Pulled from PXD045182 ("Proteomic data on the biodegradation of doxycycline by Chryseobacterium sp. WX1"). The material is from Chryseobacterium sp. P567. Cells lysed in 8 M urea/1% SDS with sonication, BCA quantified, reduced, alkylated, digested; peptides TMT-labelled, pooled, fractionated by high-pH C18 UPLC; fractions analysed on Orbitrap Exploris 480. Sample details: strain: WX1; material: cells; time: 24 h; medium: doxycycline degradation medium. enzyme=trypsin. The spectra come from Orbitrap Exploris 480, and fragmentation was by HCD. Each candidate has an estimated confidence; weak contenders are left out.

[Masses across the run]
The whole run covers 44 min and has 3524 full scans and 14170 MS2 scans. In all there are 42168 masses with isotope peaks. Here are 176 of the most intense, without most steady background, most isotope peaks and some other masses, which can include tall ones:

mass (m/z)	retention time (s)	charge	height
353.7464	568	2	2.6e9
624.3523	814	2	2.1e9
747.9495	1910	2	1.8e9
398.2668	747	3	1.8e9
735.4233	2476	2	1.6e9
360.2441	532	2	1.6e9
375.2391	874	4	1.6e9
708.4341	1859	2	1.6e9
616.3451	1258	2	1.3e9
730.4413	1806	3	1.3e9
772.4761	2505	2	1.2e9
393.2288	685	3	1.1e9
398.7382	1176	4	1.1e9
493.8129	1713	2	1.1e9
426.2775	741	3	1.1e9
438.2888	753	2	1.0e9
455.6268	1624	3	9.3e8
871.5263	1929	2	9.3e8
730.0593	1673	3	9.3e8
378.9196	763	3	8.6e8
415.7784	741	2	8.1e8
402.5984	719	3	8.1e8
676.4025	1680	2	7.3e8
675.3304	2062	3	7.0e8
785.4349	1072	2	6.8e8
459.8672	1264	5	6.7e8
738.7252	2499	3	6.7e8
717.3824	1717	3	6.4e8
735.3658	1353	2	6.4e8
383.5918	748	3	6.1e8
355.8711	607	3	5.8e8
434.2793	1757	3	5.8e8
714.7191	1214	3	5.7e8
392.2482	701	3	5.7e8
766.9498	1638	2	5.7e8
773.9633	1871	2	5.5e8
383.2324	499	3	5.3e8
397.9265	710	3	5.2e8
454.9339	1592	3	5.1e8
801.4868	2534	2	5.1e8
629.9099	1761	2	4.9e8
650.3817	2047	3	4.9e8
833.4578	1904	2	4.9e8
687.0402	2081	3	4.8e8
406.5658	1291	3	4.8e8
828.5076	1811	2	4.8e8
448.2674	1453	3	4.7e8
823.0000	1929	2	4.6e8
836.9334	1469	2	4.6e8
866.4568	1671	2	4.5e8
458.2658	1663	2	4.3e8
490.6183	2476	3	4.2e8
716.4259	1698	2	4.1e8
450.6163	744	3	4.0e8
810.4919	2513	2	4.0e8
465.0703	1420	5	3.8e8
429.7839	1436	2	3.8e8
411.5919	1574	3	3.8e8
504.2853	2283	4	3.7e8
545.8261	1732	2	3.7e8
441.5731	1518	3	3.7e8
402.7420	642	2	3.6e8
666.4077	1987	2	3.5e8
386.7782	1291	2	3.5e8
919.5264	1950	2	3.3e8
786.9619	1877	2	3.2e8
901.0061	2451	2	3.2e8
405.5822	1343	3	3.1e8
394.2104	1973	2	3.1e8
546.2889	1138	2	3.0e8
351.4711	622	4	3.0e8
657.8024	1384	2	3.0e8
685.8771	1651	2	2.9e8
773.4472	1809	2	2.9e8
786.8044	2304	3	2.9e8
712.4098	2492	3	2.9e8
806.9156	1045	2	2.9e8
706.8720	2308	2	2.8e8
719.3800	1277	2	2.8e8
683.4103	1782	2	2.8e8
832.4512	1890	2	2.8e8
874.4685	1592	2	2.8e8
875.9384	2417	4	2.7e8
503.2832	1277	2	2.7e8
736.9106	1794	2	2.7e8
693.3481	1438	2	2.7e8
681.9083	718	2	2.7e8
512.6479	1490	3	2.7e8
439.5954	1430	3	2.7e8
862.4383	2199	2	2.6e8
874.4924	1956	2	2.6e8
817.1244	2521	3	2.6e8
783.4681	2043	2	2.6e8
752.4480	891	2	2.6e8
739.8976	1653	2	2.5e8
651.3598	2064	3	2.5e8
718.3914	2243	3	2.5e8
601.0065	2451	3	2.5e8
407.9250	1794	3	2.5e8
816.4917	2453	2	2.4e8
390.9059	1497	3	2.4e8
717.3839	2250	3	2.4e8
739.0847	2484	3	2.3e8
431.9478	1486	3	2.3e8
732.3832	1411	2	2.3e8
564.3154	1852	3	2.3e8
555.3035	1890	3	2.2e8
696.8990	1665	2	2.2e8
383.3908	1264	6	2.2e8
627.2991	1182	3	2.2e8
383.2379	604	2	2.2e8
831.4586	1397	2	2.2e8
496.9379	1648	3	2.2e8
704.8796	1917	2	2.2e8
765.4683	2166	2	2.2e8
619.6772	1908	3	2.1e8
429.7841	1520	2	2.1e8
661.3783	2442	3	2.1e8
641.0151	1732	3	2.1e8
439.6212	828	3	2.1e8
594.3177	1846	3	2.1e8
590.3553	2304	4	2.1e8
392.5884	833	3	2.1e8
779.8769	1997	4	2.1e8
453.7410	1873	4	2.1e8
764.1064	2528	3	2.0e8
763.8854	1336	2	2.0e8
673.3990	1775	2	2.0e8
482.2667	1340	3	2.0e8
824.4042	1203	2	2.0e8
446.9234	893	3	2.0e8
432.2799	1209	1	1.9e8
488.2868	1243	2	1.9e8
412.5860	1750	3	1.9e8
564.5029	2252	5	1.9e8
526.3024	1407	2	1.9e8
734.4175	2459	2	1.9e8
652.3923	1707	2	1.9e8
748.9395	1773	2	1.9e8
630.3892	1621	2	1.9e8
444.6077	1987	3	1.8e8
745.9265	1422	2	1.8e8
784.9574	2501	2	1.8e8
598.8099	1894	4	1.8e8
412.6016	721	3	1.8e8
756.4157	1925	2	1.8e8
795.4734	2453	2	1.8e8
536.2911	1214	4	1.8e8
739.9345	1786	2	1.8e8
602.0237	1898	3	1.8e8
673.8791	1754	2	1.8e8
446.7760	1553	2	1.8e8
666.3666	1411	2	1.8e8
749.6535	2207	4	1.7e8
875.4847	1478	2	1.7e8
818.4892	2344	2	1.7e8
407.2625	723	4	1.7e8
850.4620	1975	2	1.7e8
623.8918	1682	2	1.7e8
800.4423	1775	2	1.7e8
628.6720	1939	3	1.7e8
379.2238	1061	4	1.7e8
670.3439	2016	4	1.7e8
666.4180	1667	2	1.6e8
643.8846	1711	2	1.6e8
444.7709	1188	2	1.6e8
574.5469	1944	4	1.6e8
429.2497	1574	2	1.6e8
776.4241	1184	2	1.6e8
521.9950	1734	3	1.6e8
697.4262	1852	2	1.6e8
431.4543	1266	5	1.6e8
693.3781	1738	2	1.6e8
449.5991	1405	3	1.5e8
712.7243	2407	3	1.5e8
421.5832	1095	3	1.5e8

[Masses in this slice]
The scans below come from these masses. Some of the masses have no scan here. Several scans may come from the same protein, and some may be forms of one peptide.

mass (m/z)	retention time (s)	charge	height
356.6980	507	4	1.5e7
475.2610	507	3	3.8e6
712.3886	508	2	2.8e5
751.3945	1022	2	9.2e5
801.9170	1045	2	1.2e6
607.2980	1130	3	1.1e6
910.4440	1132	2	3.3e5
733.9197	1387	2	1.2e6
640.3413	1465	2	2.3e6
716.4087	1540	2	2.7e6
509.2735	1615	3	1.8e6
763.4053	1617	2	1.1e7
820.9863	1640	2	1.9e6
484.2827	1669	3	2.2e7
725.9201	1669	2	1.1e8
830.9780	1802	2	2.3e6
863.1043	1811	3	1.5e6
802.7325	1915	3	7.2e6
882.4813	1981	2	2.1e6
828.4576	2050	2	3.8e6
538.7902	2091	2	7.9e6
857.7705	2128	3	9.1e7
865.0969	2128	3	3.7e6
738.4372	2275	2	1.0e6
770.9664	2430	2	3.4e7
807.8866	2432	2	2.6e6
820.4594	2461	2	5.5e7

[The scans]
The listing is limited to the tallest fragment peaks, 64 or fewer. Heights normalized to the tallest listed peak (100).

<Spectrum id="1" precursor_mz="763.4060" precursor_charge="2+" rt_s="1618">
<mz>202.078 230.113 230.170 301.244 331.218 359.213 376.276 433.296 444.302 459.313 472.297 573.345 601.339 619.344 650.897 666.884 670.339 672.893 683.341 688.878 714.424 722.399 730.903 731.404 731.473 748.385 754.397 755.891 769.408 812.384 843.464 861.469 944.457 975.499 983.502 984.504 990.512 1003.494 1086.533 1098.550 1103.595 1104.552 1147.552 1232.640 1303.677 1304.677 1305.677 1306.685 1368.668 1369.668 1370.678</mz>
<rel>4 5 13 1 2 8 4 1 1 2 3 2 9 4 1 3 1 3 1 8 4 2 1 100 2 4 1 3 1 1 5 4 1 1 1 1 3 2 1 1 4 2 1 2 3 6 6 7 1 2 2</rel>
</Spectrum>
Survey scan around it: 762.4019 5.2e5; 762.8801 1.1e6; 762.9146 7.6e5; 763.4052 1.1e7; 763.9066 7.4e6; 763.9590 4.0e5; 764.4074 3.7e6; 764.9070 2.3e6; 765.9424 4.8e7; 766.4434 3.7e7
Interpreted peaks: 230.170 = intact tag; 331.218 = a1; 359.213 = b1; 376.276 = y1; 444.302 = a2; 459.313 = y2-CH4SO; 472.297 = b2; 573.345 = a3; 601.339 = b3; 619.344 = y3-CH4SO; 683.341 = y3; 714.424 = b4; 731.404 = prec-CH4SO++; 748.385 = y4-CH4SO; 754.397 = prec-H2O++; 812.384 = y4; 843.464 = b5; 861.469 = y5-CH4SO; 975.499 = a6; 990.512 = y6-CH4SO; 1003.494 = b6; 1086.533 = b7-CH4SO; 1103.595 = y7-CH4SO
Plausible peptides:
* (tmt)-ELEIEC(cam)M(ox)K(tmt) (prob. 0.99)
From: Glutamine synthetase type III (EU348_18090, A0A411DRI2, Chryseobacterium indologenes)

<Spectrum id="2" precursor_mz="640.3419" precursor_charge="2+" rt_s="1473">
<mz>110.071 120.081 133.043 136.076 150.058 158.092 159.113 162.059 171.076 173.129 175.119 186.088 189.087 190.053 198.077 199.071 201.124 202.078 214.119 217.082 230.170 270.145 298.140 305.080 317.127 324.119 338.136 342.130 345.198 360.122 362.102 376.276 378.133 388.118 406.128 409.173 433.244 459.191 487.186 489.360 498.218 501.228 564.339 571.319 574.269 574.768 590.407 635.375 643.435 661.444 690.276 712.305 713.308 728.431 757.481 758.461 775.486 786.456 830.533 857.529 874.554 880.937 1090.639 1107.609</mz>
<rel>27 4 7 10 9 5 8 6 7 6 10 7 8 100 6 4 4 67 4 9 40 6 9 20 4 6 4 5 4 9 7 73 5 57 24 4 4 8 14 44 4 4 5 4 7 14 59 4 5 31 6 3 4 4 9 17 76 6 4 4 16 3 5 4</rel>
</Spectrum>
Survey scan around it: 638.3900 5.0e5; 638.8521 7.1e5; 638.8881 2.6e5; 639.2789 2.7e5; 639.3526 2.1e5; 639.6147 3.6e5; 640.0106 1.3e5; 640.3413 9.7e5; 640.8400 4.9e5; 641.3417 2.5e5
Interpreted peaks: 158.092 = internal-NA-CO; 162.059 = a1; 173.129 = internal-TV-CO; 186.088 = internal-NA; 189.087 = internal-DT-CO; 190.053 = b1; 199.071 = internal-DT-H2O; 201.124 = internal-TV; 214.119 = internal-VN; 217.082 = internal-DT; 230.170 = intact tag; 305.080 = b2; 342.130 = b3-CH4SO; 376.276 = y1; 378.133 = a3; 388.118 = b3-H2O; 406.128 = b3; 487.186 = b4-H2O; 489.360 = y2; 590.407 = y3; 643.435 = y4-H2O; 661.444 = y4; 690.276 = b6; 757.481 = y5-H2O; 758.461 = y5-NH3; 775.486 = y5; 857.529 = y6-NH3; 874.554 = y6; 1090.639 = y8
Plausible peptides:
* (ac)-M(ox)DTVNATLK(tmt) (prob. 0.99)
From: Acyl carrier protein (EU348_06890, A0A411DKM9, Chryseobacterium indologenes)

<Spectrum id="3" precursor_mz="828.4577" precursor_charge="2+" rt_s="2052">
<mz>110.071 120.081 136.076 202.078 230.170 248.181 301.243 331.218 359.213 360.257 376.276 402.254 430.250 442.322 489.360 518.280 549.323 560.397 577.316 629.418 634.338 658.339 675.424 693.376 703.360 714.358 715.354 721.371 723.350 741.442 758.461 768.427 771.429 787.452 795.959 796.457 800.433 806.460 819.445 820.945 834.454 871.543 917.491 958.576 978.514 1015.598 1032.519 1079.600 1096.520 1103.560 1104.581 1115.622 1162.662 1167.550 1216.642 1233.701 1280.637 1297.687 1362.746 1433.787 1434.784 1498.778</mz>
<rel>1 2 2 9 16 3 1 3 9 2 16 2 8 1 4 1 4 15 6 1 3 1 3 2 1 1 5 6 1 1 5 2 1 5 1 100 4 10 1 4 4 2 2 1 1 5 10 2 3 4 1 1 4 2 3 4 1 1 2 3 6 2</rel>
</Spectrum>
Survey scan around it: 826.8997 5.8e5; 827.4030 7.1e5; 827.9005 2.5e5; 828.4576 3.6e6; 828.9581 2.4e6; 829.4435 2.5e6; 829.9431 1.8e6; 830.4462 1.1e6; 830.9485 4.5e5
Interpreted peaks: 120.081 = Imm-F; 230.170 = intact tag; 331.218 = a1; 359.213 = b1; 376.276 = y1; 402.254 = a2; 430.250 = b2; 489.360 = y2; 549.323 = a3; 560.397 = y3; 577.316 = b3; 634.338 = b4; 675.424 = y4; 693.376 = a5; 703.360 = b5-H2O; 721.371 = b5; 758.461 = y5-CH4SO; 796.457 = prec-CH4SO++; 806.460 = a6; 819.445 = prec-H2O++; 834.454 = b6; 871.543 = y6-CH4SO; 917.491 = b7-CH4SO; 958.576 = y7-CH4SO; 1015.598 = y8-CH4SO; 1032.519 = b8-CH4SO; 1079.600 = y8; 1096.520 = b8; 1103.560 = b9-CH4SO; 1162.662 = y9-CH4SO; 1167.550 = b9; 1216.642 = b10-CH4SO; 1233.701 = y10-CH4SO; 1280.637 = b10
Plausible peptides:
* (tmt)-EAFGSIM(ox)DAIK(tmt) (prob. 0.99)
From: Glutamine synthetase type III (EU348_18090, A0A411DRI2, Chryseobacterium indologenes)

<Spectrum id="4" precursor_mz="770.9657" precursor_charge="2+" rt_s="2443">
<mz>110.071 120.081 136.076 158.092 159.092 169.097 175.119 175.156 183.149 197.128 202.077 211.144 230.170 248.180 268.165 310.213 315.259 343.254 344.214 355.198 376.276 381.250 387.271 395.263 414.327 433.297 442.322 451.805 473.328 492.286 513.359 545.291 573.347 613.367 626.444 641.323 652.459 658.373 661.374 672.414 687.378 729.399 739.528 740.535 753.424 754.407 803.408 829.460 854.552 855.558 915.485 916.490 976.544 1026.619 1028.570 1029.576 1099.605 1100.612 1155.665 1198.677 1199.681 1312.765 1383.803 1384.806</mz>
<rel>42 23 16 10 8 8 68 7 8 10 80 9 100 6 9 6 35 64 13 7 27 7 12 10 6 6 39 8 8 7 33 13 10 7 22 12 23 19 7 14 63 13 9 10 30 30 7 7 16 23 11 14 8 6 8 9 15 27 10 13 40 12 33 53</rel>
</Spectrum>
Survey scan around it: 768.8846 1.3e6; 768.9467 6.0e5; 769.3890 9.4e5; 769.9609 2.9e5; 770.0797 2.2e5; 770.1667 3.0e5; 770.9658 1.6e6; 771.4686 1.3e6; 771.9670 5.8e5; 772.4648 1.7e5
Interpreted peaks: 158.092 = y1-NH3; 175.119 = y1; 230.170 = intact tag; 315.259 = a1; 343.254 = b1; 387.271 = y3; 414.327 = a2; 442.322 = b2; 513.359 = b3; 626.444 = b4; 687.378 = y6; 739.528 = b5; 854.552 = b6; 915.485 = y8; 1028.570 = y9; 1029.576 = y9 13C; 1099.605 = y10; 1198.677 = y11
Plausible peptides:
* (tmt)-LVAILDGNEVIR (prob. 0.99)
From: Aspartate--tRNA ligase (aspS, A0A411DI37, Chryseobacterium indologenes)

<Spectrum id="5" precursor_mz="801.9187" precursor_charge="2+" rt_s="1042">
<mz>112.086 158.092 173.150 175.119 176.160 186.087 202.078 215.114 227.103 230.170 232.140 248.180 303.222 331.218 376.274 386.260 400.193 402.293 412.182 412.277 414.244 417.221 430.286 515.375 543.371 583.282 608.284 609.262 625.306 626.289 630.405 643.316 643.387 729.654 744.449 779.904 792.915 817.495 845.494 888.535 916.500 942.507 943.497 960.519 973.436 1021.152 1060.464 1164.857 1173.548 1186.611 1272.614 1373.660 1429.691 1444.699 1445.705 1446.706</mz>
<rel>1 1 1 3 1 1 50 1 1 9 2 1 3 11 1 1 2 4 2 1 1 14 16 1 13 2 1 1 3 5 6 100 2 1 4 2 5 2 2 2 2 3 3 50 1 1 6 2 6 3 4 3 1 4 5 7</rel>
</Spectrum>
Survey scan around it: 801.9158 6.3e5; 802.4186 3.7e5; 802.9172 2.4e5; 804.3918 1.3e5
Interpreted peaks: 112.086 = Imm-R-NH3; 158.092 = y1-NH3; 175.119 = y1; 186.087 = internal-GQ; 215.114 = y2-NH3; 227.103 = internal-PE; 230.170 = intact tag; 232.140 = y2; 303.222 = a1; 331.218 = b1; 400.193 = y4-NH3; 402.293 = a2; 412.182 = internal-PEGQ; 412.277 = b2-H2O; 417.221 = y4; 430.286 = b2; 515.375 = a3; 543.371 = b3; 625.306 = y6-H2O; 626.289 = y6-NH3; 630.405 = b4; 643.316 = y6; 744.449 = b5; 792.915 = prec-H2O++; 817.495 = a6; 845.494 = b6; 942.507 = b7-H2O; 943.497 = b7-NH3; 960.519 = b7; 973.436 = y9; 1060.464 = y10; 1173.548 = y11; 1186.611 = b9; 1272.614 = y12
Plausible peptides:
* (tmt)-TVISNTDPEGQGR (prob. 0.99)
From: Vgr family protein (EU348_11690, A0A411DN57, Chryseobacterium indologenes)

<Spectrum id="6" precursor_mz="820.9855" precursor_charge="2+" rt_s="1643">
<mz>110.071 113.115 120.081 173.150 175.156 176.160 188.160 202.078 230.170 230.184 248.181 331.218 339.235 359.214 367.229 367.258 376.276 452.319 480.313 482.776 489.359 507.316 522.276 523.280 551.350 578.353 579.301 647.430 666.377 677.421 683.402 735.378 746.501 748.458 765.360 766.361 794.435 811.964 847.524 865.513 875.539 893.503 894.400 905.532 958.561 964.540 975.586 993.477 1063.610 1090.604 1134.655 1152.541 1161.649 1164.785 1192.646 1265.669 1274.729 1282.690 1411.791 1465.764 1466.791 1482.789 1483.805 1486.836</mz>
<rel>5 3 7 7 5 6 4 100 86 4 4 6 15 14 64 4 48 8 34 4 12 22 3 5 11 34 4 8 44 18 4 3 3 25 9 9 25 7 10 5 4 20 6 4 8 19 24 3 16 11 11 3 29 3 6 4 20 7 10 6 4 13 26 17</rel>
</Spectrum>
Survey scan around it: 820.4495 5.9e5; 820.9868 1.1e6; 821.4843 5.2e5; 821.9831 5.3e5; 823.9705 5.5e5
Interpreted peaks: 110.071 = Imm-H; 230.170 = intact tag; 339.235 = a1; 367.229 = b1; 376.276 = y1; 452.319 = a2; 480.313 = b2; 482.776 = b7++; 507.316 = y2; 551.350 = b3; 578.353 = y3; 666.377 = b4; 677.421 = y4; 748.458 = y5; 794.435 = b5; 847.524 = y6; 865.513 = a6; 893.503 = b6; 958.561 = y7-NH3; 964.540 = b7; 975.586 = y7; 1063.610 = b8; 1090.604 = y8; 1134.655 = b9; 1161.649 = y9; 1274.729 = y10
Plausible peptides:
* (tmt)-HIADQVAVAMK(tmt) (prob. 0.90)
From: Glutamine synthetase type III (EU348_18090, A0A411DRI2, Chryseobacterium indologenes)

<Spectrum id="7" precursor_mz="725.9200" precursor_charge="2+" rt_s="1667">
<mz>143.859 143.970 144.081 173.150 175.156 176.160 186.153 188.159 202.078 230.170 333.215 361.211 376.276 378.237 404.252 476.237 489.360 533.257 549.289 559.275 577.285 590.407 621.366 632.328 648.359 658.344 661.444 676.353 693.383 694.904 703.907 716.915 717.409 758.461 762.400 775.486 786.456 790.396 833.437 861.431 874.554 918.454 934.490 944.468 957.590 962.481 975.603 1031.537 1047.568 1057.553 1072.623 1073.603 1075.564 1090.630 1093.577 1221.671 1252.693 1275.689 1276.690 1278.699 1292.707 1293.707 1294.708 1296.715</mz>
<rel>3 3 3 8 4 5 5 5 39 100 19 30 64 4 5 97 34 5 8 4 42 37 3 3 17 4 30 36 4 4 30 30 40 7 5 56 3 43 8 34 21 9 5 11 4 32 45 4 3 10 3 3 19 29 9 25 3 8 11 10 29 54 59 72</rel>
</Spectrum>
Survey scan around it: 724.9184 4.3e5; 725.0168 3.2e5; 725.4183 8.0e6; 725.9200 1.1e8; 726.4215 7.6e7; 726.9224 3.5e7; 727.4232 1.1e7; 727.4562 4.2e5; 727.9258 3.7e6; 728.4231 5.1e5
Against scan 2, this peptide measures about 171.16 Da heavier. Shared peaks include scan 2's y1, y2, y3, y4, y5, y6 and y8. Moved by the same mass: that scan's b1 to 361.211, b2 to 476.237, b3 to 577.285, b6 to 861.431.
Interpreted peaks: 230.170 = intact tag; 333.215 = a1; 361.211 = b1; 376.276 = y1; 476.237 = b2; 489.360 = y2; 549.289 = a3; 559.275 = b3-H2O; 577.285 = b3; 590.407 = y3; 648.359 = a4; 658.344 = b4-H2O; 661.444 = y4; 676.353 = b4; 716.915 = prec-H2O++; 717.409 = prec-NH3++; 758.461 = y5-NH3; 762.400 = a5; 775.486 = y5; 790.396 = b5; 833.437 = a6; 861.431 = b6; 874.554 = y6; 934.490 = a7; 944.468 = b7-H2O; 957.590 = y7-H2O; 962.481 = b7; 975.603 = y7; 1047.568 = a8; 1057.553 = b8-H2O; 1072.623 = y8-H2O; 1073.603 = y8-NH3; 1075.564 = b8; 1090.630 = y8
Plausible peptides:
* (tmt)-MDTVNATLK(tmt) (prob. 0.99)
From: Acyl carrier protein (EU348_06890, A0A411DKM9, Chryseobacterium indologenes)

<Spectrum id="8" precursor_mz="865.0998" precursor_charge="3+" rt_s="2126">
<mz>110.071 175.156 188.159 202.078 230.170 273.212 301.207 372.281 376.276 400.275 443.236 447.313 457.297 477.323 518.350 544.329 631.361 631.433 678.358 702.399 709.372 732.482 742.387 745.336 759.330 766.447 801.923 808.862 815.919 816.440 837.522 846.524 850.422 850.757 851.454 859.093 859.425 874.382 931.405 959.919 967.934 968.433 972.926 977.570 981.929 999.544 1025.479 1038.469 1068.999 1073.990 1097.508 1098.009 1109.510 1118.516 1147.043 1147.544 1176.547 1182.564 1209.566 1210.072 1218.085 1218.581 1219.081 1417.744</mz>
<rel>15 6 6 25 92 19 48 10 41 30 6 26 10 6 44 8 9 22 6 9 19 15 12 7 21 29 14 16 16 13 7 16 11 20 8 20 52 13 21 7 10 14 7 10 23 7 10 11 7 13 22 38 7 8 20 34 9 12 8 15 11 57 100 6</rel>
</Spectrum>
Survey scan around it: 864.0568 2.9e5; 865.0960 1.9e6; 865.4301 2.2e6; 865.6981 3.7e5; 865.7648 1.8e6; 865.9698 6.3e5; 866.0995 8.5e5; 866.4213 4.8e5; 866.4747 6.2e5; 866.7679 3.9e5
Interpreted peaks: no ion series assigned
Plausible peptides: unassigned

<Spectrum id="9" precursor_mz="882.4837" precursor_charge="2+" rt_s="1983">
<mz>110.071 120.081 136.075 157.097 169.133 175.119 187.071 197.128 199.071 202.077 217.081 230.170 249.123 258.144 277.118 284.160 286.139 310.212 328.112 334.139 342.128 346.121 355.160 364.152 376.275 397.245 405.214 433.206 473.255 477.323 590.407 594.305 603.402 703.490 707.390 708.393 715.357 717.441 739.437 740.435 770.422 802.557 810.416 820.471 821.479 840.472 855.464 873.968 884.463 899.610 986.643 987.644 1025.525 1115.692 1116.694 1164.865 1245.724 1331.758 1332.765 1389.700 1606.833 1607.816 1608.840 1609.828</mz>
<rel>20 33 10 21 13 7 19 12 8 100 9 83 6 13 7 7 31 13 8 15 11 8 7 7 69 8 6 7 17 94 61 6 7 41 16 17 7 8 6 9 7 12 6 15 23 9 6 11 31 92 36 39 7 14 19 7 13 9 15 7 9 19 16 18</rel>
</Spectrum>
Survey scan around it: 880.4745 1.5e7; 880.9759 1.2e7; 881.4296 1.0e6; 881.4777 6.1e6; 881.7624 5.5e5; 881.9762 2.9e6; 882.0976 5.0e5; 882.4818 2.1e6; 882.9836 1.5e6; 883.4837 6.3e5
Interpreted peaks: 120.081 = Imm-F; 157.097 = b2; 169.133 = internal-PV-CO; 187.071 = internal-GE; 197.128 = internal-PV; 199.071 = internal-SE-H2O; 217.081 = internal-SE; 230.170 = intact tag; 249.123 = internal-EF-CO; 258.144 = a3; 277.118 = internal-EF; 284.160 = internal-SPV; 286.139 = b3; 310.212 = internal-PVL; 328.112 = internal-SEE-H2O; 334.139 = internal-GEF; 346.121 = internal-SEE; 364.152 = internal-EFS; 376.275 = y1; 397.245 = internal-SPVL; 405.214 = a4; 433.206 = b4; 477.323 = y2; 590.407 = y3; 703.490 = y4; 802.557 = y5; 873.968 = prec-NH3++; 899.610 = y6; 986.643 = y7; 987.644 = y7 13C; 1115.692 = y8; 1331.758 = y10
Plausible peptides:
* VGEFSEESPVLITK(tmt) (prob. 0.99)
From: Cell surface protein SprA (sprA, A0A411DU86, Chryseobacterium indologenes)

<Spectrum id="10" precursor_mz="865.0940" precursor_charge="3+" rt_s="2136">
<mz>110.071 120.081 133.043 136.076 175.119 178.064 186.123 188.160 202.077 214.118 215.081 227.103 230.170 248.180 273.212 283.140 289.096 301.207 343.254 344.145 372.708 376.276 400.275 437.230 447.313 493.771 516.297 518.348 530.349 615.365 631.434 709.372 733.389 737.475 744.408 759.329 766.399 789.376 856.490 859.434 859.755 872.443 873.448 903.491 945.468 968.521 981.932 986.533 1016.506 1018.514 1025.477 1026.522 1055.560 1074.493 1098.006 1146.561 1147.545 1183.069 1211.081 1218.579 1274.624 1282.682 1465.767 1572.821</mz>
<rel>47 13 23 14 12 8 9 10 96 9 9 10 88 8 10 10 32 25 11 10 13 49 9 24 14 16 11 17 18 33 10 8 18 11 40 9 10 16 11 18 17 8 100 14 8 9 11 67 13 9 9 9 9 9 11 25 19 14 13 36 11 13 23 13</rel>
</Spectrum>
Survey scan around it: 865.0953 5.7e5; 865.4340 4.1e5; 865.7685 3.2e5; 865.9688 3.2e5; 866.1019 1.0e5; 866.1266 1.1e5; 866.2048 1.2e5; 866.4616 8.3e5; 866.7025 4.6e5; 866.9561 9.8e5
Interpreted peaks: 133.043 = Imm-C(cam); 230.170 = intact tag; 273.212 = a1; 301.207 = b1; 376.276 = y1; 400.275 = b2; 447.313 = y2; 518.348 = y3; 631.434 = y4; 1025.477 = y17++
Plausible peptides:
* (tmt)-AVGSSANC(cam)AESMTVMNTIAAK(tmt) with a sodium ion in place of a proton (+21.982 Da); the site is not settled (prob. 0.40)
* another sequence or form (prob. 0.60)
From: Glutamine synthetase type III (EU348_18090, A0A411DRI2, Chryseobacterium indologenes), if the peptide is right

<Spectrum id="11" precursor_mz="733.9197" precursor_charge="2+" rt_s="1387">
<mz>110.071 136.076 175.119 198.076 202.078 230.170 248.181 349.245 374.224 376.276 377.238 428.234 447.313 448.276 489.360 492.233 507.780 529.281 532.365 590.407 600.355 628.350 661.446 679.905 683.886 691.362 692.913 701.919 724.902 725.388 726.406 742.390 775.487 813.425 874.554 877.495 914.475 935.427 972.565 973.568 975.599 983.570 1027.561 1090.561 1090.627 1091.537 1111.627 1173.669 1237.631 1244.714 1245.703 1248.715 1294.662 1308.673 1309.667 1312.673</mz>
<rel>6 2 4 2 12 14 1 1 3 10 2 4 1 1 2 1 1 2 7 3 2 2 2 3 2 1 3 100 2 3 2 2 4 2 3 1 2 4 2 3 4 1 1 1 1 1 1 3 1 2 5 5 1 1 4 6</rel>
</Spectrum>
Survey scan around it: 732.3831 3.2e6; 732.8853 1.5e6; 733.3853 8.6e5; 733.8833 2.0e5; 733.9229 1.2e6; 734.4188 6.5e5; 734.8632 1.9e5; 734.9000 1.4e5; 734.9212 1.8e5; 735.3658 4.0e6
Compared with scan 7, the neutral mass is about 16.00 Da heavier. Shared peaks include scan 7's y1, y2, y3, y4, y5, y6, y7 and y8. Moved by the same mass: that scan's b2 to 492.233.
Interpreted peaks: 230.170 = intact tag; 376.276 = y1; 428.234 = b2-CH4SO; 489.360 = y2; 492.233 = b2; 529.281 = b3-CH4SO; 590.407 = y3; 628.350 = b4-CH4SO; 661.446 = y4; 701.919 = prec-CH4SO++; 742.390 = b5-CH4SO; 775.487 = y5; 813.425 = b6-CH4SO; 874.554 = y6; 914.475 = b7-CH4SO; 975.599 = y7; 1027.561 = b8-CH4SO; 1090.627 = y8
Plausible peptides:
* (tmt)-M(ox)DTVNATLK(tmt) (prob. 0.90)
From: Acyl carrier protein (EU348_06890, A0A411DKM9, Chryseobacterium indologenes)

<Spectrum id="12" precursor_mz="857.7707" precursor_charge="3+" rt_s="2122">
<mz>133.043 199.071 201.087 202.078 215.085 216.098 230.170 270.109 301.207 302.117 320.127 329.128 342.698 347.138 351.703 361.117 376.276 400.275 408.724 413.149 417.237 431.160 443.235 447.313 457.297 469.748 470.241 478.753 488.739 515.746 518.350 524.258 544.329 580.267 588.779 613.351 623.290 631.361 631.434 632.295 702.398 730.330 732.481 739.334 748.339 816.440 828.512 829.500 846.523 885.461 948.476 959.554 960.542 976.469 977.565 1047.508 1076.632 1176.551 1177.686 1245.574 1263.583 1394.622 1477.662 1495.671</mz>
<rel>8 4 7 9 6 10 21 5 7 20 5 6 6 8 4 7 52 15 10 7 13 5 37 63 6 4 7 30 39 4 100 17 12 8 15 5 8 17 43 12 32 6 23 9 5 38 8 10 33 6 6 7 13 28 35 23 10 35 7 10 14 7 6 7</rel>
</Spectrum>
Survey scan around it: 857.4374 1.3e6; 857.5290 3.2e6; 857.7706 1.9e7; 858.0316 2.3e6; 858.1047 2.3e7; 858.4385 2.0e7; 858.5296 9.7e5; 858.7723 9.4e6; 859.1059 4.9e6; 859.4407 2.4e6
Interpreted peaks: 133.043 = Imm-C(cam); 201.087 = internal-AE; 216.098 = internal-NT; 230.170 = intact tag; 301.207 = b1; 302.117 = internal-SMT-H2O; 320.127 = internal-SMT; 329.128 = internal-MNT-H2O; 347.138 = internal-MNT; 361.117 = internal-C(cam)AE; 376.276 = y1; 400.275 = b2; 447.313 = y2; 457.297 = b3; 518.350 = y3; 544.329 = b4; 613.351 = b5-H2O; 631.361 = b5; 631.434 = y4; 702.398 = b6; 732.481 = y5; 816.440 = b7; 828.512 = y6-H2O; 829.500 = y6-NH3; 846.523 = y6; 948.476 = a8; 959.554 = y7-H2O; 960.542 = y7-NH3; 976.469 = b8; 977.565 = y7; 1047.508 = b9; 1076.632 = y8; 1176.551 = b10; 1177.686 = y9; 1245.574 = b11-H2O; 1263.583 = b11; 1394.622 = b12; 1477.662 = b13-H2O; 1495.671 = b13
Plausible peptides:
* (tmt)-AVGSSANC(cam)AESMTVMNTIAAK(tmt) (prob. 0.99)
From: Glutamine synthetase type III (EU348_18090, A0A411DRI2, Chryseobacterium indologenes)

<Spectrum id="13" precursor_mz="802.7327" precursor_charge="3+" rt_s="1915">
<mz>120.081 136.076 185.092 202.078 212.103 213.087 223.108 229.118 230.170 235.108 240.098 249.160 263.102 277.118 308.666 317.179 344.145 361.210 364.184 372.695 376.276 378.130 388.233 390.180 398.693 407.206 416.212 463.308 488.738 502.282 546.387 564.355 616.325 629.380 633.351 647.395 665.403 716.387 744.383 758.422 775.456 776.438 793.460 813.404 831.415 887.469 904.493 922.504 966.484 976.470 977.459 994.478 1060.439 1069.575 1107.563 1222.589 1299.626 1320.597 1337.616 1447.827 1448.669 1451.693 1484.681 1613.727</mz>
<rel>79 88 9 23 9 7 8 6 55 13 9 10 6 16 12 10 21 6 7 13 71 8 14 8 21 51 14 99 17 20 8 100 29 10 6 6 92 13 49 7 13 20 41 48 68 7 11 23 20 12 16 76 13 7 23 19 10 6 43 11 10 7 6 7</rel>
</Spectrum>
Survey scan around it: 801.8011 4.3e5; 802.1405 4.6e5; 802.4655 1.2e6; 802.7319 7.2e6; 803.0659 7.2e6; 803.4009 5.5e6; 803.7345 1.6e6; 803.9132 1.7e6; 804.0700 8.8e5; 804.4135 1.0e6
Interpreted peaks: 120.081 = Imm-F; 136.076 = Imm-Y; 229.118 = internal-ID; 230.170 = intact tag; 235.108 = internal-DF-CO; 263.102 = internal-DF; 277.118 = internal-FE; 344.145 = internal-IDD; 364.184 = internal-SYI; 376.276 = y1; 378.130 = internal-DDF; 463.308 = y2; 502.282 = b3; 564.355 = y3; 616.325 = b4; 647.395 = y4-H2O; 665.403 = y4; 716.387 = a5; 744.383 = b5; 775.456 = y5-H2O; 776.438 = y5-NH3; 793.460 = y5; 813.404 = b6-H2O; 831.415 = b6; 904.493 = y6-H2O; 922.504 = y6; 966.484 = a7; 976.470 = b7-H2O; 977.459 = b7-NH3; 994.478 = b7; 1069.575 = y7; 1107.563 = b8; 1222.589 = b9; 1299.626 = y9; 1320.597 = b10-NH3; 1337.616 = b10; 1484.681 = b11; 1613.727 = b12
Plausible peptides:
* (tmt)-GTNNQSYIDDFEQTTSK(tmt) (prob. 0.99)
From: Cell surface protein SprA (sprA, A0A411DU86, Chryseobacterium indologenes)

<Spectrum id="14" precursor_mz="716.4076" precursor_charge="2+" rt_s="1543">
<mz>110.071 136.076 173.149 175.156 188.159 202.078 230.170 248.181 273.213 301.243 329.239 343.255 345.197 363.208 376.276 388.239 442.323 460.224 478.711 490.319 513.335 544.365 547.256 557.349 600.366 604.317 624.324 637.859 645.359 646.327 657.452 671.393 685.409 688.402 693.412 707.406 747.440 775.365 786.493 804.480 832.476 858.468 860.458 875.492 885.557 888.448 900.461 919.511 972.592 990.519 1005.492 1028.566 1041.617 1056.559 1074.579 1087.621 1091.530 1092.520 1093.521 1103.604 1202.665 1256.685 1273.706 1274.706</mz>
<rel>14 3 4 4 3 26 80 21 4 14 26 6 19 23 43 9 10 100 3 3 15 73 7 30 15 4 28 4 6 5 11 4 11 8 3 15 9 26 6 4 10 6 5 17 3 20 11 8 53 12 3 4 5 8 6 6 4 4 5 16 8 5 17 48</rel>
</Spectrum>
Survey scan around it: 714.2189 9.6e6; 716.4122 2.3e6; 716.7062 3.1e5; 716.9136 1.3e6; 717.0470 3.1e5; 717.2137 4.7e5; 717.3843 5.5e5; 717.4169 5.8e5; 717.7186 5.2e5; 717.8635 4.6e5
Interpreted peaks: 230.170 = intact tag; 345.197 = b1; 376.276 = y1; 460.224 = b2; 544.365 = y3; 547.256 = b3; 646.327 = b4; 657.452 = y4; 707.406 = prec-H2O++; 775.365 = b5; 786.493 = y5; 860.458 = a6; 885.557 = y6; 888.448 = b6; 972.592 = y7; 1087.621 = y8
Plausible peptides:
* (tmt)-DN(deam)SVEIPAK(tmt) (prob. 0.99)
From: Glutamine synthetase type III (EU348_18090, A0A411DRI2, Chryseobacterium indologenes)

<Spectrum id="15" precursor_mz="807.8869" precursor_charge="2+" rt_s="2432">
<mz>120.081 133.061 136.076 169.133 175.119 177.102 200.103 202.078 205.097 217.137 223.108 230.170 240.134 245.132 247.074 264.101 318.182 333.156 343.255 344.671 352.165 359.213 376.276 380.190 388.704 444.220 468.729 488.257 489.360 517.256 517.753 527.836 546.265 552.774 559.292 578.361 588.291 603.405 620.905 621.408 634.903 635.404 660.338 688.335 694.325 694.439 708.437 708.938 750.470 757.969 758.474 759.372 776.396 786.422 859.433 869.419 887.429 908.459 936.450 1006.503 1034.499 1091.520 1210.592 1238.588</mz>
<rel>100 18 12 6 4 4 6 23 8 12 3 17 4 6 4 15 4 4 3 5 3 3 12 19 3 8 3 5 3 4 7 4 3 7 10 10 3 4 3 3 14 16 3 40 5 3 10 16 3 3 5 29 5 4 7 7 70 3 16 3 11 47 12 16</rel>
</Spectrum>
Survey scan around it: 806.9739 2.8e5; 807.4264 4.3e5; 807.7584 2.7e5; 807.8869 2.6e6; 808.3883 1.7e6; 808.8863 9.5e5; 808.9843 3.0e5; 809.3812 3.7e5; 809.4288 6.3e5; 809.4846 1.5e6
Interpreted peaks: 120.081 = Imm-F; 133.061 = y1; 177.102 = internal-FG-CO; 200.103 = internal-AQ; 205.097 = internal-FG; 217.137 = internal-LM-CO; 230.170 = intact tag; 245.132 = internal-LM; 247.074 = y2-NH3; 264.101 = y2; 318.182 = internal-GFL; 333.156 = internal-QFG; 352.165 = internal-FGF; 359.213 = b1; 488.257 = b2; 559.292 = b3; 660.338 = a4; 688.335 = b4; 759.372 = b5; 859.433 = a6; 869.419 = b6-H2O; 887.429 = b6; 1006.503 = a7; 1034.499 = b7; 1091.520 = b8; 1210.592 = a9; 1238.588 = b9
Plausible peptides:
* (tmt)-EEAEAQFGFLMN (prob. 0.99)
From: Aspartate--tRNA ligase (aspS, A0A411DI37, Chryseobacterium indologenes)

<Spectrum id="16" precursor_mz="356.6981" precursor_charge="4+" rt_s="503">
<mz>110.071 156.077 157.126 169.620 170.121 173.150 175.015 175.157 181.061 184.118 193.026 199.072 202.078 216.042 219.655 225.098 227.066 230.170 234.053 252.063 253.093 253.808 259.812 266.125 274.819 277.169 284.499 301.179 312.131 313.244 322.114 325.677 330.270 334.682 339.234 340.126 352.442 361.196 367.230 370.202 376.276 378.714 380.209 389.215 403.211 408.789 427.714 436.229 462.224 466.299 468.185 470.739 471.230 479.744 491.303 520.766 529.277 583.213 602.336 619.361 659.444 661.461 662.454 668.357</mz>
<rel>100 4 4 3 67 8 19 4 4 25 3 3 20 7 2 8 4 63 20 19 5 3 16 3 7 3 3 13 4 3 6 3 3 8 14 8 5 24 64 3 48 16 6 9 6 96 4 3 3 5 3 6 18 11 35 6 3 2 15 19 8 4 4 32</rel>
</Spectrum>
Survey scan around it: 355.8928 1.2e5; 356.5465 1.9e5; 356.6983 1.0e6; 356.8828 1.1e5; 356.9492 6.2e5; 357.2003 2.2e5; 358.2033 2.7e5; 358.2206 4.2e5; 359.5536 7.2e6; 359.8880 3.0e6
Interpreted peaks: 110.071 = Imm-H; 184.118 = b1++; 225.098 = internal-DH-CO; 230.170 = intact tag; 253.093 = internal-DH; 266.125 = internal-HQ; 277.169 = b3++; 301.179 = y3-H2O++; 322.114 = internal-SDH-H2O; 325.677 = b4-H2O++; 334.682 = b4++; 339.234 = a1; 340.126 = internal-SDH; 352.442 = prec-NH3++++; 367.230 = b1; 370.202 = y4-NH3++; 376.276 = y1; 378.714 = y4++; 403.211 = b5++; 427.714 = y5-NH3++; 436.229 = y5++; 466.299 = b2; 468.185 = internal-SDHQ; 470.739 = y6-H2O++; 471.230 = y6-NH3++; 479.744 = y6++; 491.303 = y2; 520.766 = y7-NH3++; 529.277 = y7++; 602.336 = y3-NH3; 619.361 = y3; 668.357 = b4
Plausible peptides:
* (tmt)-HVSDHQDK(tmt) (prob. 0.99)
From: Glucose-6-phosphate isomerase (pgi, A0A411DP30, Chryseobacterium indologenes)

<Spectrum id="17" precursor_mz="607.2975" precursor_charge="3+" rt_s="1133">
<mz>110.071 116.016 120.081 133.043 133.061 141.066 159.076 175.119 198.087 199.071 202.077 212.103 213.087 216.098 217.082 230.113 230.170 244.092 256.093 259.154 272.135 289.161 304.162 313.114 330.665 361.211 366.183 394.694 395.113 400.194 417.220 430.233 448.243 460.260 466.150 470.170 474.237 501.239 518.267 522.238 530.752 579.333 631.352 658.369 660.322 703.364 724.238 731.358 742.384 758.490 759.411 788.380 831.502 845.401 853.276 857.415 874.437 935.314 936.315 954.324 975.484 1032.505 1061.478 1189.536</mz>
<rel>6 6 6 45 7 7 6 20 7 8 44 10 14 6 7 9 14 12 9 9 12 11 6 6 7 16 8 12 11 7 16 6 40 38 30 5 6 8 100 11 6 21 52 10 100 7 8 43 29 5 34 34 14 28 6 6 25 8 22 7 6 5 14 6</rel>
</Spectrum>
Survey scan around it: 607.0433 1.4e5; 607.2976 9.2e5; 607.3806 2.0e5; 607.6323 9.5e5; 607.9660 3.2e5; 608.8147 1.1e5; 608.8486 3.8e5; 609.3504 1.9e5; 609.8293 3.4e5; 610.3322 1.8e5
Interpreted peaks: 141.066 = internal-GT-H2O; 159.076 = internal-GT; 175.119 = y1; 198.087 = internal-GGT-H2O; 199.071 = internal-TD-H2O; 212.103 = internal-TQ-H2O; 213.087 = internal-PD; 216.098 = internal-GGT; 217.082 = internal-TD; 230.113 = internal-TQ; 230.170 = intact tag; 244.092 = internal-DQ; 272.135 = y2-NH3; 289.161 = y2; 361.211 = b1; 400.194 = y3-NH3; 417.220 = y3; 430.233 = b2-H2O; 448.243 = b2; 501.239 = y4-NH3; 518.267 = y4; 631.352 = y5; 660.322 = b4; 703.364 = a5; 731.358 = b5; 742.384 = y6-NH3; 759.411 = y6; 788.380 = b6; 845.401 = b7; 857.415 = y7-NH3; 874.437 = y7; 975.484 = y8; 1032.505 = y9; 1061.478 = b9; 1189.536 = b10
Plausible peptides:
* (tmt)-MSPDAGGTDQITQNR (prob. 0.99)
From: Vgr family protein (EU348_11690, A0A411DN57, Chryseobacterium indologenes)

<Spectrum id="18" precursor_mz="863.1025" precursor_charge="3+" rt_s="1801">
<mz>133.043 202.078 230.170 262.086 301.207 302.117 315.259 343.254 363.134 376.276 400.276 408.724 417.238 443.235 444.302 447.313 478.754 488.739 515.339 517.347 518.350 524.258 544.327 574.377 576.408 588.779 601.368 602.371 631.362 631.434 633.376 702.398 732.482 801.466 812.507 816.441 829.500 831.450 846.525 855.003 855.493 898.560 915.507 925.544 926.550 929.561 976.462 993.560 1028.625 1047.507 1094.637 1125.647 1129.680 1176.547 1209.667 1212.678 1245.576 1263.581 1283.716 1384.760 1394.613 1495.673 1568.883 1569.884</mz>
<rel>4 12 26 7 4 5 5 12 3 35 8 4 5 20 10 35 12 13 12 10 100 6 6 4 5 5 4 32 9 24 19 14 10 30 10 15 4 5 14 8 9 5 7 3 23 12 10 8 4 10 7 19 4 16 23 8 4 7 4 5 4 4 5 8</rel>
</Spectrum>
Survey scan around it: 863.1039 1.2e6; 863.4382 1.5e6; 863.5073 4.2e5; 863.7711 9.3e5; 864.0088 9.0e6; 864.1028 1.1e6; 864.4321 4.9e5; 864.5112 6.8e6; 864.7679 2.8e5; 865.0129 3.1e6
Against scan 12, the neutral mass is about 16.00 Da heavier. Recurring here: that scan's b12, b13, y1, y2, y3, y4, y5 and y6. Shifted by that mass: that scan's y7 to 993.560.
Interpreted peaks: 133.043 = Imm-C(cam); 230.170 = intact tag; 262.086 = internal-M(ox)N; 301.207 = b1; 363.134 = internal-M(ox)NT; 376.276 = y1; 400.276 = b2; 447.313 = y2; 518.350 = y3; 544.327 = b4; 631.362 = b5; 631.434 = y4; 702.398 = b6; 732.482 = y5; 816.441 = b7; 829.500 = y6-NH3; 846.525 = y6; 929.561 = y7-CH4SO; 993.560 = y7; 1028.625 = y8-CH4SO; 1047.507 = b9; 1129.680 = y9-CH4SO; 1176.547 = b10; 1245.576 = b11-H2O; 1263.581 = b11; 1394.613 = b12; 1495.673 = b13
Plausible peptides:
* (tmt)-AVGSSANC(cam)AESMTVM(ox)NTIAAK(tmt) (prob. 0.99)
From: Glutamine synthetase type III (EU348_18090, A0A411DRI2, Chryseobacterium indologenes)

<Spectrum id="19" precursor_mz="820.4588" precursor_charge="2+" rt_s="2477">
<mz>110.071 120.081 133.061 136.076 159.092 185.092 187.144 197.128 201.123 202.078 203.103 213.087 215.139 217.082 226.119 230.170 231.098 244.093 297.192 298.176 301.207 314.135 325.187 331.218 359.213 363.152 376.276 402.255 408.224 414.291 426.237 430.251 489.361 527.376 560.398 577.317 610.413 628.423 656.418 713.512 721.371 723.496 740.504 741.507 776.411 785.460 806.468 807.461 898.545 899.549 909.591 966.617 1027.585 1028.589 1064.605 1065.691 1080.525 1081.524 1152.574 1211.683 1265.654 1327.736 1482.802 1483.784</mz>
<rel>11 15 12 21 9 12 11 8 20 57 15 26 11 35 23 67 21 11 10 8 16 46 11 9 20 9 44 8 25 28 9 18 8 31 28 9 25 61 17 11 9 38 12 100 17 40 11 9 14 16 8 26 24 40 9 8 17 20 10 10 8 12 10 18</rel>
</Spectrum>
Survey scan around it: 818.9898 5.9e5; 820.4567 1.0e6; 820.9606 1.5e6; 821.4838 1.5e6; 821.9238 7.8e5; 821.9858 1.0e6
Against scan 3, the neutral mass is about 16.00 Da lighter. Recurring here: that scan's b1, b2, b3, b5, y1, y2 and y3. Moved by the same mass: that scan's b8 to 1080.525.
Interpreted peaks: 120.081 = Imm-F; 230.170 = intact tag; 331.218 = a1; 359.213 = b1; 376.276 = y1; 402.255 = a2; 430.251 = b2; 489.361 = y2; 560.398 = y3; 577.317 = b3; 721.371 = b5; 806.468 = y5; 1080.525 = b8; 1081.524 = b8 13C
Plausible peptides:
* (tmt)-EAFGSIMDAIK(tmt) (prob. 0.90)
From: Glutamine synthetase type III (EU348_18090, A0A411DRI2, Chryseobacterium indologenes)

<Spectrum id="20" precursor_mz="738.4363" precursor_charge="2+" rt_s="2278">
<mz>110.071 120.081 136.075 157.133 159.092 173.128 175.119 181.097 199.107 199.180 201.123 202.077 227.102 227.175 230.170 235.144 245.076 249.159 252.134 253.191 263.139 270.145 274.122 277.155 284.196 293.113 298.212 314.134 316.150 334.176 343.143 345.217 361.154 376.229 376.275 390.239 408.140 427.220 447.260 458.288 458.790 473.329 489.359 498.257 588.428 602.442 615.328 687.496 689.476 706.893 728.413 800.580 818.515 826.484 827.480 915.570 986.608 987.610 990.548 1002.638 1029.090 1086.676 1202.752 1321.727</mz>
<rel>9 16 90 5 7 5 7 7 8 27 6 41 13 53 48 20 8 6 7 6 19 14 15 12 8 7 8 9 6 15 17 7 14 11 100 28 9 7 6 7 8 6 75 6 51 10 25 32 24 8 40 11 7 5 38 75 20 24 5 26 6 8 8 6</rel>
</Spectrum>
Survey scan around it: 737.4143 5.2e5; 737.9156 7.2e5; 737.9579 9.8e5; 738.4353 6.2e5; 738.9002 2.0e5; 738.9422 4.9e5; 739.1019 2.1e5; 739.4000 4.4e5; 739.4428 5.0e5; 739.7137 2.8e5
Interpreted peaks: 230.170 = intact tag; 274.122 = b2; 316.150 = internal-ISD; 343.143 = b3-H2O; 361.154 = b3; 376.275 = y1; 489.359 = y2; 588.428 = y3; 687.496 = y4; 800.580 = y5; 1002.638 = y7; 1202.752 = y9
Plausible peptides:
* LC(cam)SISDLVVIK(tmt) (prob. 0.99)
From: Methyltransferase (EU348_02580, A0A411DIB0, Chryseobacterium indologenes)

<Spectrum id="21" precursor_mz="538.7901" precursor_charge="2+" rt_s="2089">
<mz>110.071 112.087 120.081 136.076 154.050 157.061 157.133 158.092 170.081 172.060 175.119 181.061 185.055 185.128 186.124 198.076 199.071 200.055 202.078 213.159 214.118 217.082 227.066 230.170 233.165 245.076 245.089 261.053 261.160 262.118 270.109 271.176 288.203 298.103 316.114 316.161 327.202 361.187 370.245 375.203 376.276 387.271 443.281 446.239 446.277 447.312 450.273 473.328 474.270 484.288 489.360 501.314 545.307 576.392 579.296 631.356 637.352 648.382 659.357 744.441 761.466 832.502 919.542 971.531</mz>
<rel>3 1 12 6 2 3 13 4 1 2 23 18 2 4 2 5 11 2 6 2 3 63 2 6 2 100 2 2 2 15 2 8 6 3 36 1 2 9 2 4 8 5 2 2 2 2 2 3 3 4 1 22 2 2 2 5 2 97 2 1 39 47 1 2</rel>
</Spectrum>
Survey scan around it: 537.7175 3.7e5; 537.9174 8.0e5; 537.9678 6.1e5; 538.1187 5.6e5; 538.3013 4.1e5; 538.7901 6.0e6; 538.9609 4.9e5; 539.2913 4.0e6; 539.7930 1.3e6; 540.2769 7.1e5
Interpreted peaks: 112.087 = Imm-R-NH3; 120.081 = Imm-F; 157.133 = internal-AI-CO; 158.092 = y1-NH3; 175.119 = y1; 185.128 = internal-AI; 186.124 = internal-NV-CO; 213.159 = internal-VL; 214.118 = internal-NV; 217.082 = a2; 227.066 = b2-H2O; 233.165 = internal-IF-CO; 245.076 = b2; 261.160 = internal-IF; 262.118 = internal-FN; 271.176 = y2-NH3; 288.203 = y2; 298.103 = b3-H2O; 316.114 = b3; 327.202 = internal-NVL; 361.187 = internal-FNV; 370.245 = y3-NH3; 375.203 = internal-IFN; 387.271 = y3; 446.239 = internal-AIFN; 474.270 = internal-IFNV; 484.288 = y4-NH3; 501.314 = y4; 631.356 = y5-NH3; 648.382 = y5; 744.441 = y6-NH3; 761.466 = y6; 832.502 = y7
Plausible peptides:
* DEAIFNVLR (prob. 0.99)
From: Glutamine synthetase type III (EU348_18090, A0A411DRI2, Chryseobacterium indologenes)

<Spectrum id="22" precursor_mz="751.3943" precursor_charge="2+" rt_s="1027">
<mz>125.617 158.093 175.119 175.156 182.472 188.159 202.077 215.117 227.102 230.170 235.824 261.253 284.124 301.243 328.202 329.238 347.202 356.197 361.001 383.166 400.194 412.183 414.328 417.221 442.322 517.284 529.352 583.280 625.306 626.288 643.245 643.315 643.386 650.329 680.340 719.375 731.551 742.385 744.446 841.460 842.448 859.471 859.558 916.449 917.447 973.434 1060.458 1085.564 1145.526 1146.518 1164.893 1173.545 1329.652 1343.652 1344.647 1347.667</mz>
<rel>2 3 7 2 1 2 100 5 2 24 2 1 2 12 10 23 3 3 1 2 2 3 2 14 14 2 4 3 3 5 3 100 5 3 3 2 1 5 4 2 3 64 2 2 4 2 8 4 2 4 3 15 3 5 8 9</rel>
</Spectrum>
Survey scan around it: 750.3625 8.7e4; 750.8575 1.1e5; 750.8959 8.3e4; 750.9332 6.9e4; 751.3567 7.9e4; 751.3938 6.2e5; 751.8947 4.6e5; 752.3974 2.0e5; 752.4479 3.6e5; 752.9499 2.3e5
Relative to scan 5, the neutral mass is about 101.05 Da lighter. Shared peaks include scan 5's y1, y4, y6, y9, y10 and y11. Moved by the same mass: scan 5's b2 to 329.238 (b1 here), b3 to 442.322 (b2 here), b4 to 529.352 (b3 here), b6 to 744.446 (b5 here), b7 to 859.471 (b6 here).
Interpreted peaks: 158.093 = y1-NH3; 175.119 = y1; 215.117 = y2-NH3; 227.102 = internal-PE; 230.170 = intact tag; 284.124 = internal-PEG; 301.243 = a1; 329.238 = b1; 400.194 = y4-NH3; 412.183 = internal-PEGQ; 414.328 = a2; 417.221 = y4; 442.322 = b2; 529.352 = b3; 625.306 = y6-H2O; 626.288 = y6-NH3; 643.315 = y6; 742.385 = prec-H2O++; 744.446 = b5; 841.460 = b6-H2O; 842.448 = b6-NH3; 859.471 = b6; 973.434 = y9; 1060.458 = y10; 1085.564 = b8; 1173.545 = y11
Plausible peptides:
* (tmt)-VISNTDPEGQGR (prob. 0.99)
From: Vgr family protein (EU348_11690, A0A411DN57, Chryseobacterium indologenes)

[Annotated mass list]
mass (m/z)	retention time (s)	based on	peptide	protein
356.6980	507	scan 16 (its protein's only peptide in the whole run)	(tmt)-HVSDHQDK(tmt)	pgi (rests on one peptide)
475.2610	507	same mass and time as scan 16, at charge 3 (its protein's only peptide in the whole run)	(tmt)-HVSDHQDK(tmt)	pgi (rests on one peptide)
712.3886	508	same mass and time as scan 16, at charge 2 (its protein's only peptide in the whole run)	(tmt)-HVSDHQDK(tmt)	pgi (rests on one peptide)
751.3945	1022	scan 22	(tmt)-VISNTDPEGQGR	Vgr family protein (A0A411DN57)
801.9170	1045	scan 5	(tmt)-TVISNTDPEGQGR	Vgr family protein (A0A411DN57)
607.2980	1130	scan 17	(tmt)-MSPDAGGTDQITQNR	Vgr family protein (A0A411DN57)
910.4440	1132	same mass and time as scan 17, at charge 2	(tmt)-MSPDAGGTDQITQNR	Vgr family protein (A0A411DN57)
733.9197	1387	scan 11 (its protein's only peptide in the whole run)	(tmt)-M(ox)DTVNATLK(tmt)	Acyl carrier protein (A0A411DKM9) (rests on one peptide)
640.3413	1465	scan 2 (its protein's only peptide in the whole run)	(ac)-M(ox)DTVNATLK(tmt)	Acyl carrier protein (A0A411DKM9) (rests on one peptide)
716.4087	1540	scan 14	(tmt)-DN(deam)SVEIPAK(tmt)	Glutamine synthetase type III (A0A411DRI2)
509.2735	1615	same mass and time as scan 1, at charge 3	(tmt)-ELEIEC(cam)M(ox)K(tmt)	Glutamine synthetase type III (A0A411DRI2)
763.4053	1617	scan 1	(tmt)-ELEIEC(cam)M(ox)K(tmt)	Glutamine synthetase type III (A0A411DRI2)
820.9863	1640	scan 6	(tmt)-HIADQVAVAMK(tmt)	Glutamine synthetase type III (A0A411DRI2)
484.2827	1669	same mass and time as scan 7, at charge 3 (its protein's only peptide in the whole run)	(tmt)-MDTVNATLK(tmt)	Acyl carrier protein (A0A411DKM9) (rests on one peptide)
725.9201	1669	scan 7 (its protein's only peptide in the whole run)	(tmt)-MDTVNATLK(tmt)	Acyl carrier protein (A0A411DKM9) (rests on one peptide)
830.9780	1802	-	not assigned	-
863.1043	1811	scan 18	(tmt)-AVGSSANC(cam)AESMTVM(ox)NTIAAK(tmt)	Glutamine synthetase type III (A0A411DRI2)
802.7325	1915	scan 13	(tmt)-GTNNQSYIDDFEQTTSK(tmt)	sprA
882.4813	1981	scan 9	VGEFSEESPVLITK(tmt)	sprA
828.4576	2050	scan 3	(tmt)-EAFGSIM(ox)DAIK(tmt)	Glutamine synthetase type III (A0A411DRI2)
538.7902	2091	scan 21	DEAIFNVLR	Glutamine synthetase type III (A0A411DRI2)
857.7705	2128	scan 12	(tmt)-AVGSSANC(cam)AESMTVMNTIAAK(tmt)	Glutamine synthetase type III (A0A411DRI2)
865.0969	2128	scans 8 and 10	(tmt)-AVGSSANC(cam)AESMTVMNTIAAK(tmt) plus a sodium ion in place of a proton (+21.982 Da), site not determined (only a guess)	Glutamine synthetase type III (A0A411DRI2), if the peptide is right
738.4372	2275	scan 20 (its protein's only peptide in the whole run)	LC(cam)SISDLVVIK(tmt)	Methyltransferase (A0A411DIB0) (rests on one peptide)
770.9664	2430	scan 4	(tmt)-LVAILDGNEVIR	aspS
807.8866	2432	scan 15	(tmt)-EEAEAQFGFLMN	aspS
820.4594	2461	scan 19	(tmt)-EAFGSIMDAIK(tmt)	Glutamine synthetase type III (A0A411DRI2)

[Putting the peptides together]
- Scans 1, 3, 6, 12, 14, 18, 19 and 21: 6 peptides of Glutamine synthetase type III (EU348_18090, A0A411DRI2, Chryseobacterium indologenes). These scans cover residues 20-28, 50-60, 68-78, 270-277, 477-497 and 517-525 of its 731 residues. Scan 10 may belong here too.
- Scans 4 and 15: 2 peptides of Aspartate--tRNA ligase (aspS, A0A411DI37, Chryseobacterium indologenes). These scans cover residues 505-516 and 535-546 of its 584 residues.
- Scans 5, 17 and 22: 3 peptides of Vgr family protein (EU348_11690, A0A411DN57, Chryseobacterium indologenes). These scans cover residues 401-413 and 432-446 of its 641 residues.
- Scans 9 and 13: 2 peptides of Cell surface protein SprA (sprA, A0A411DU86, Chryseobacterium indologenes). These scans cover residues 456-469 and 791-807 of its 2347 residues.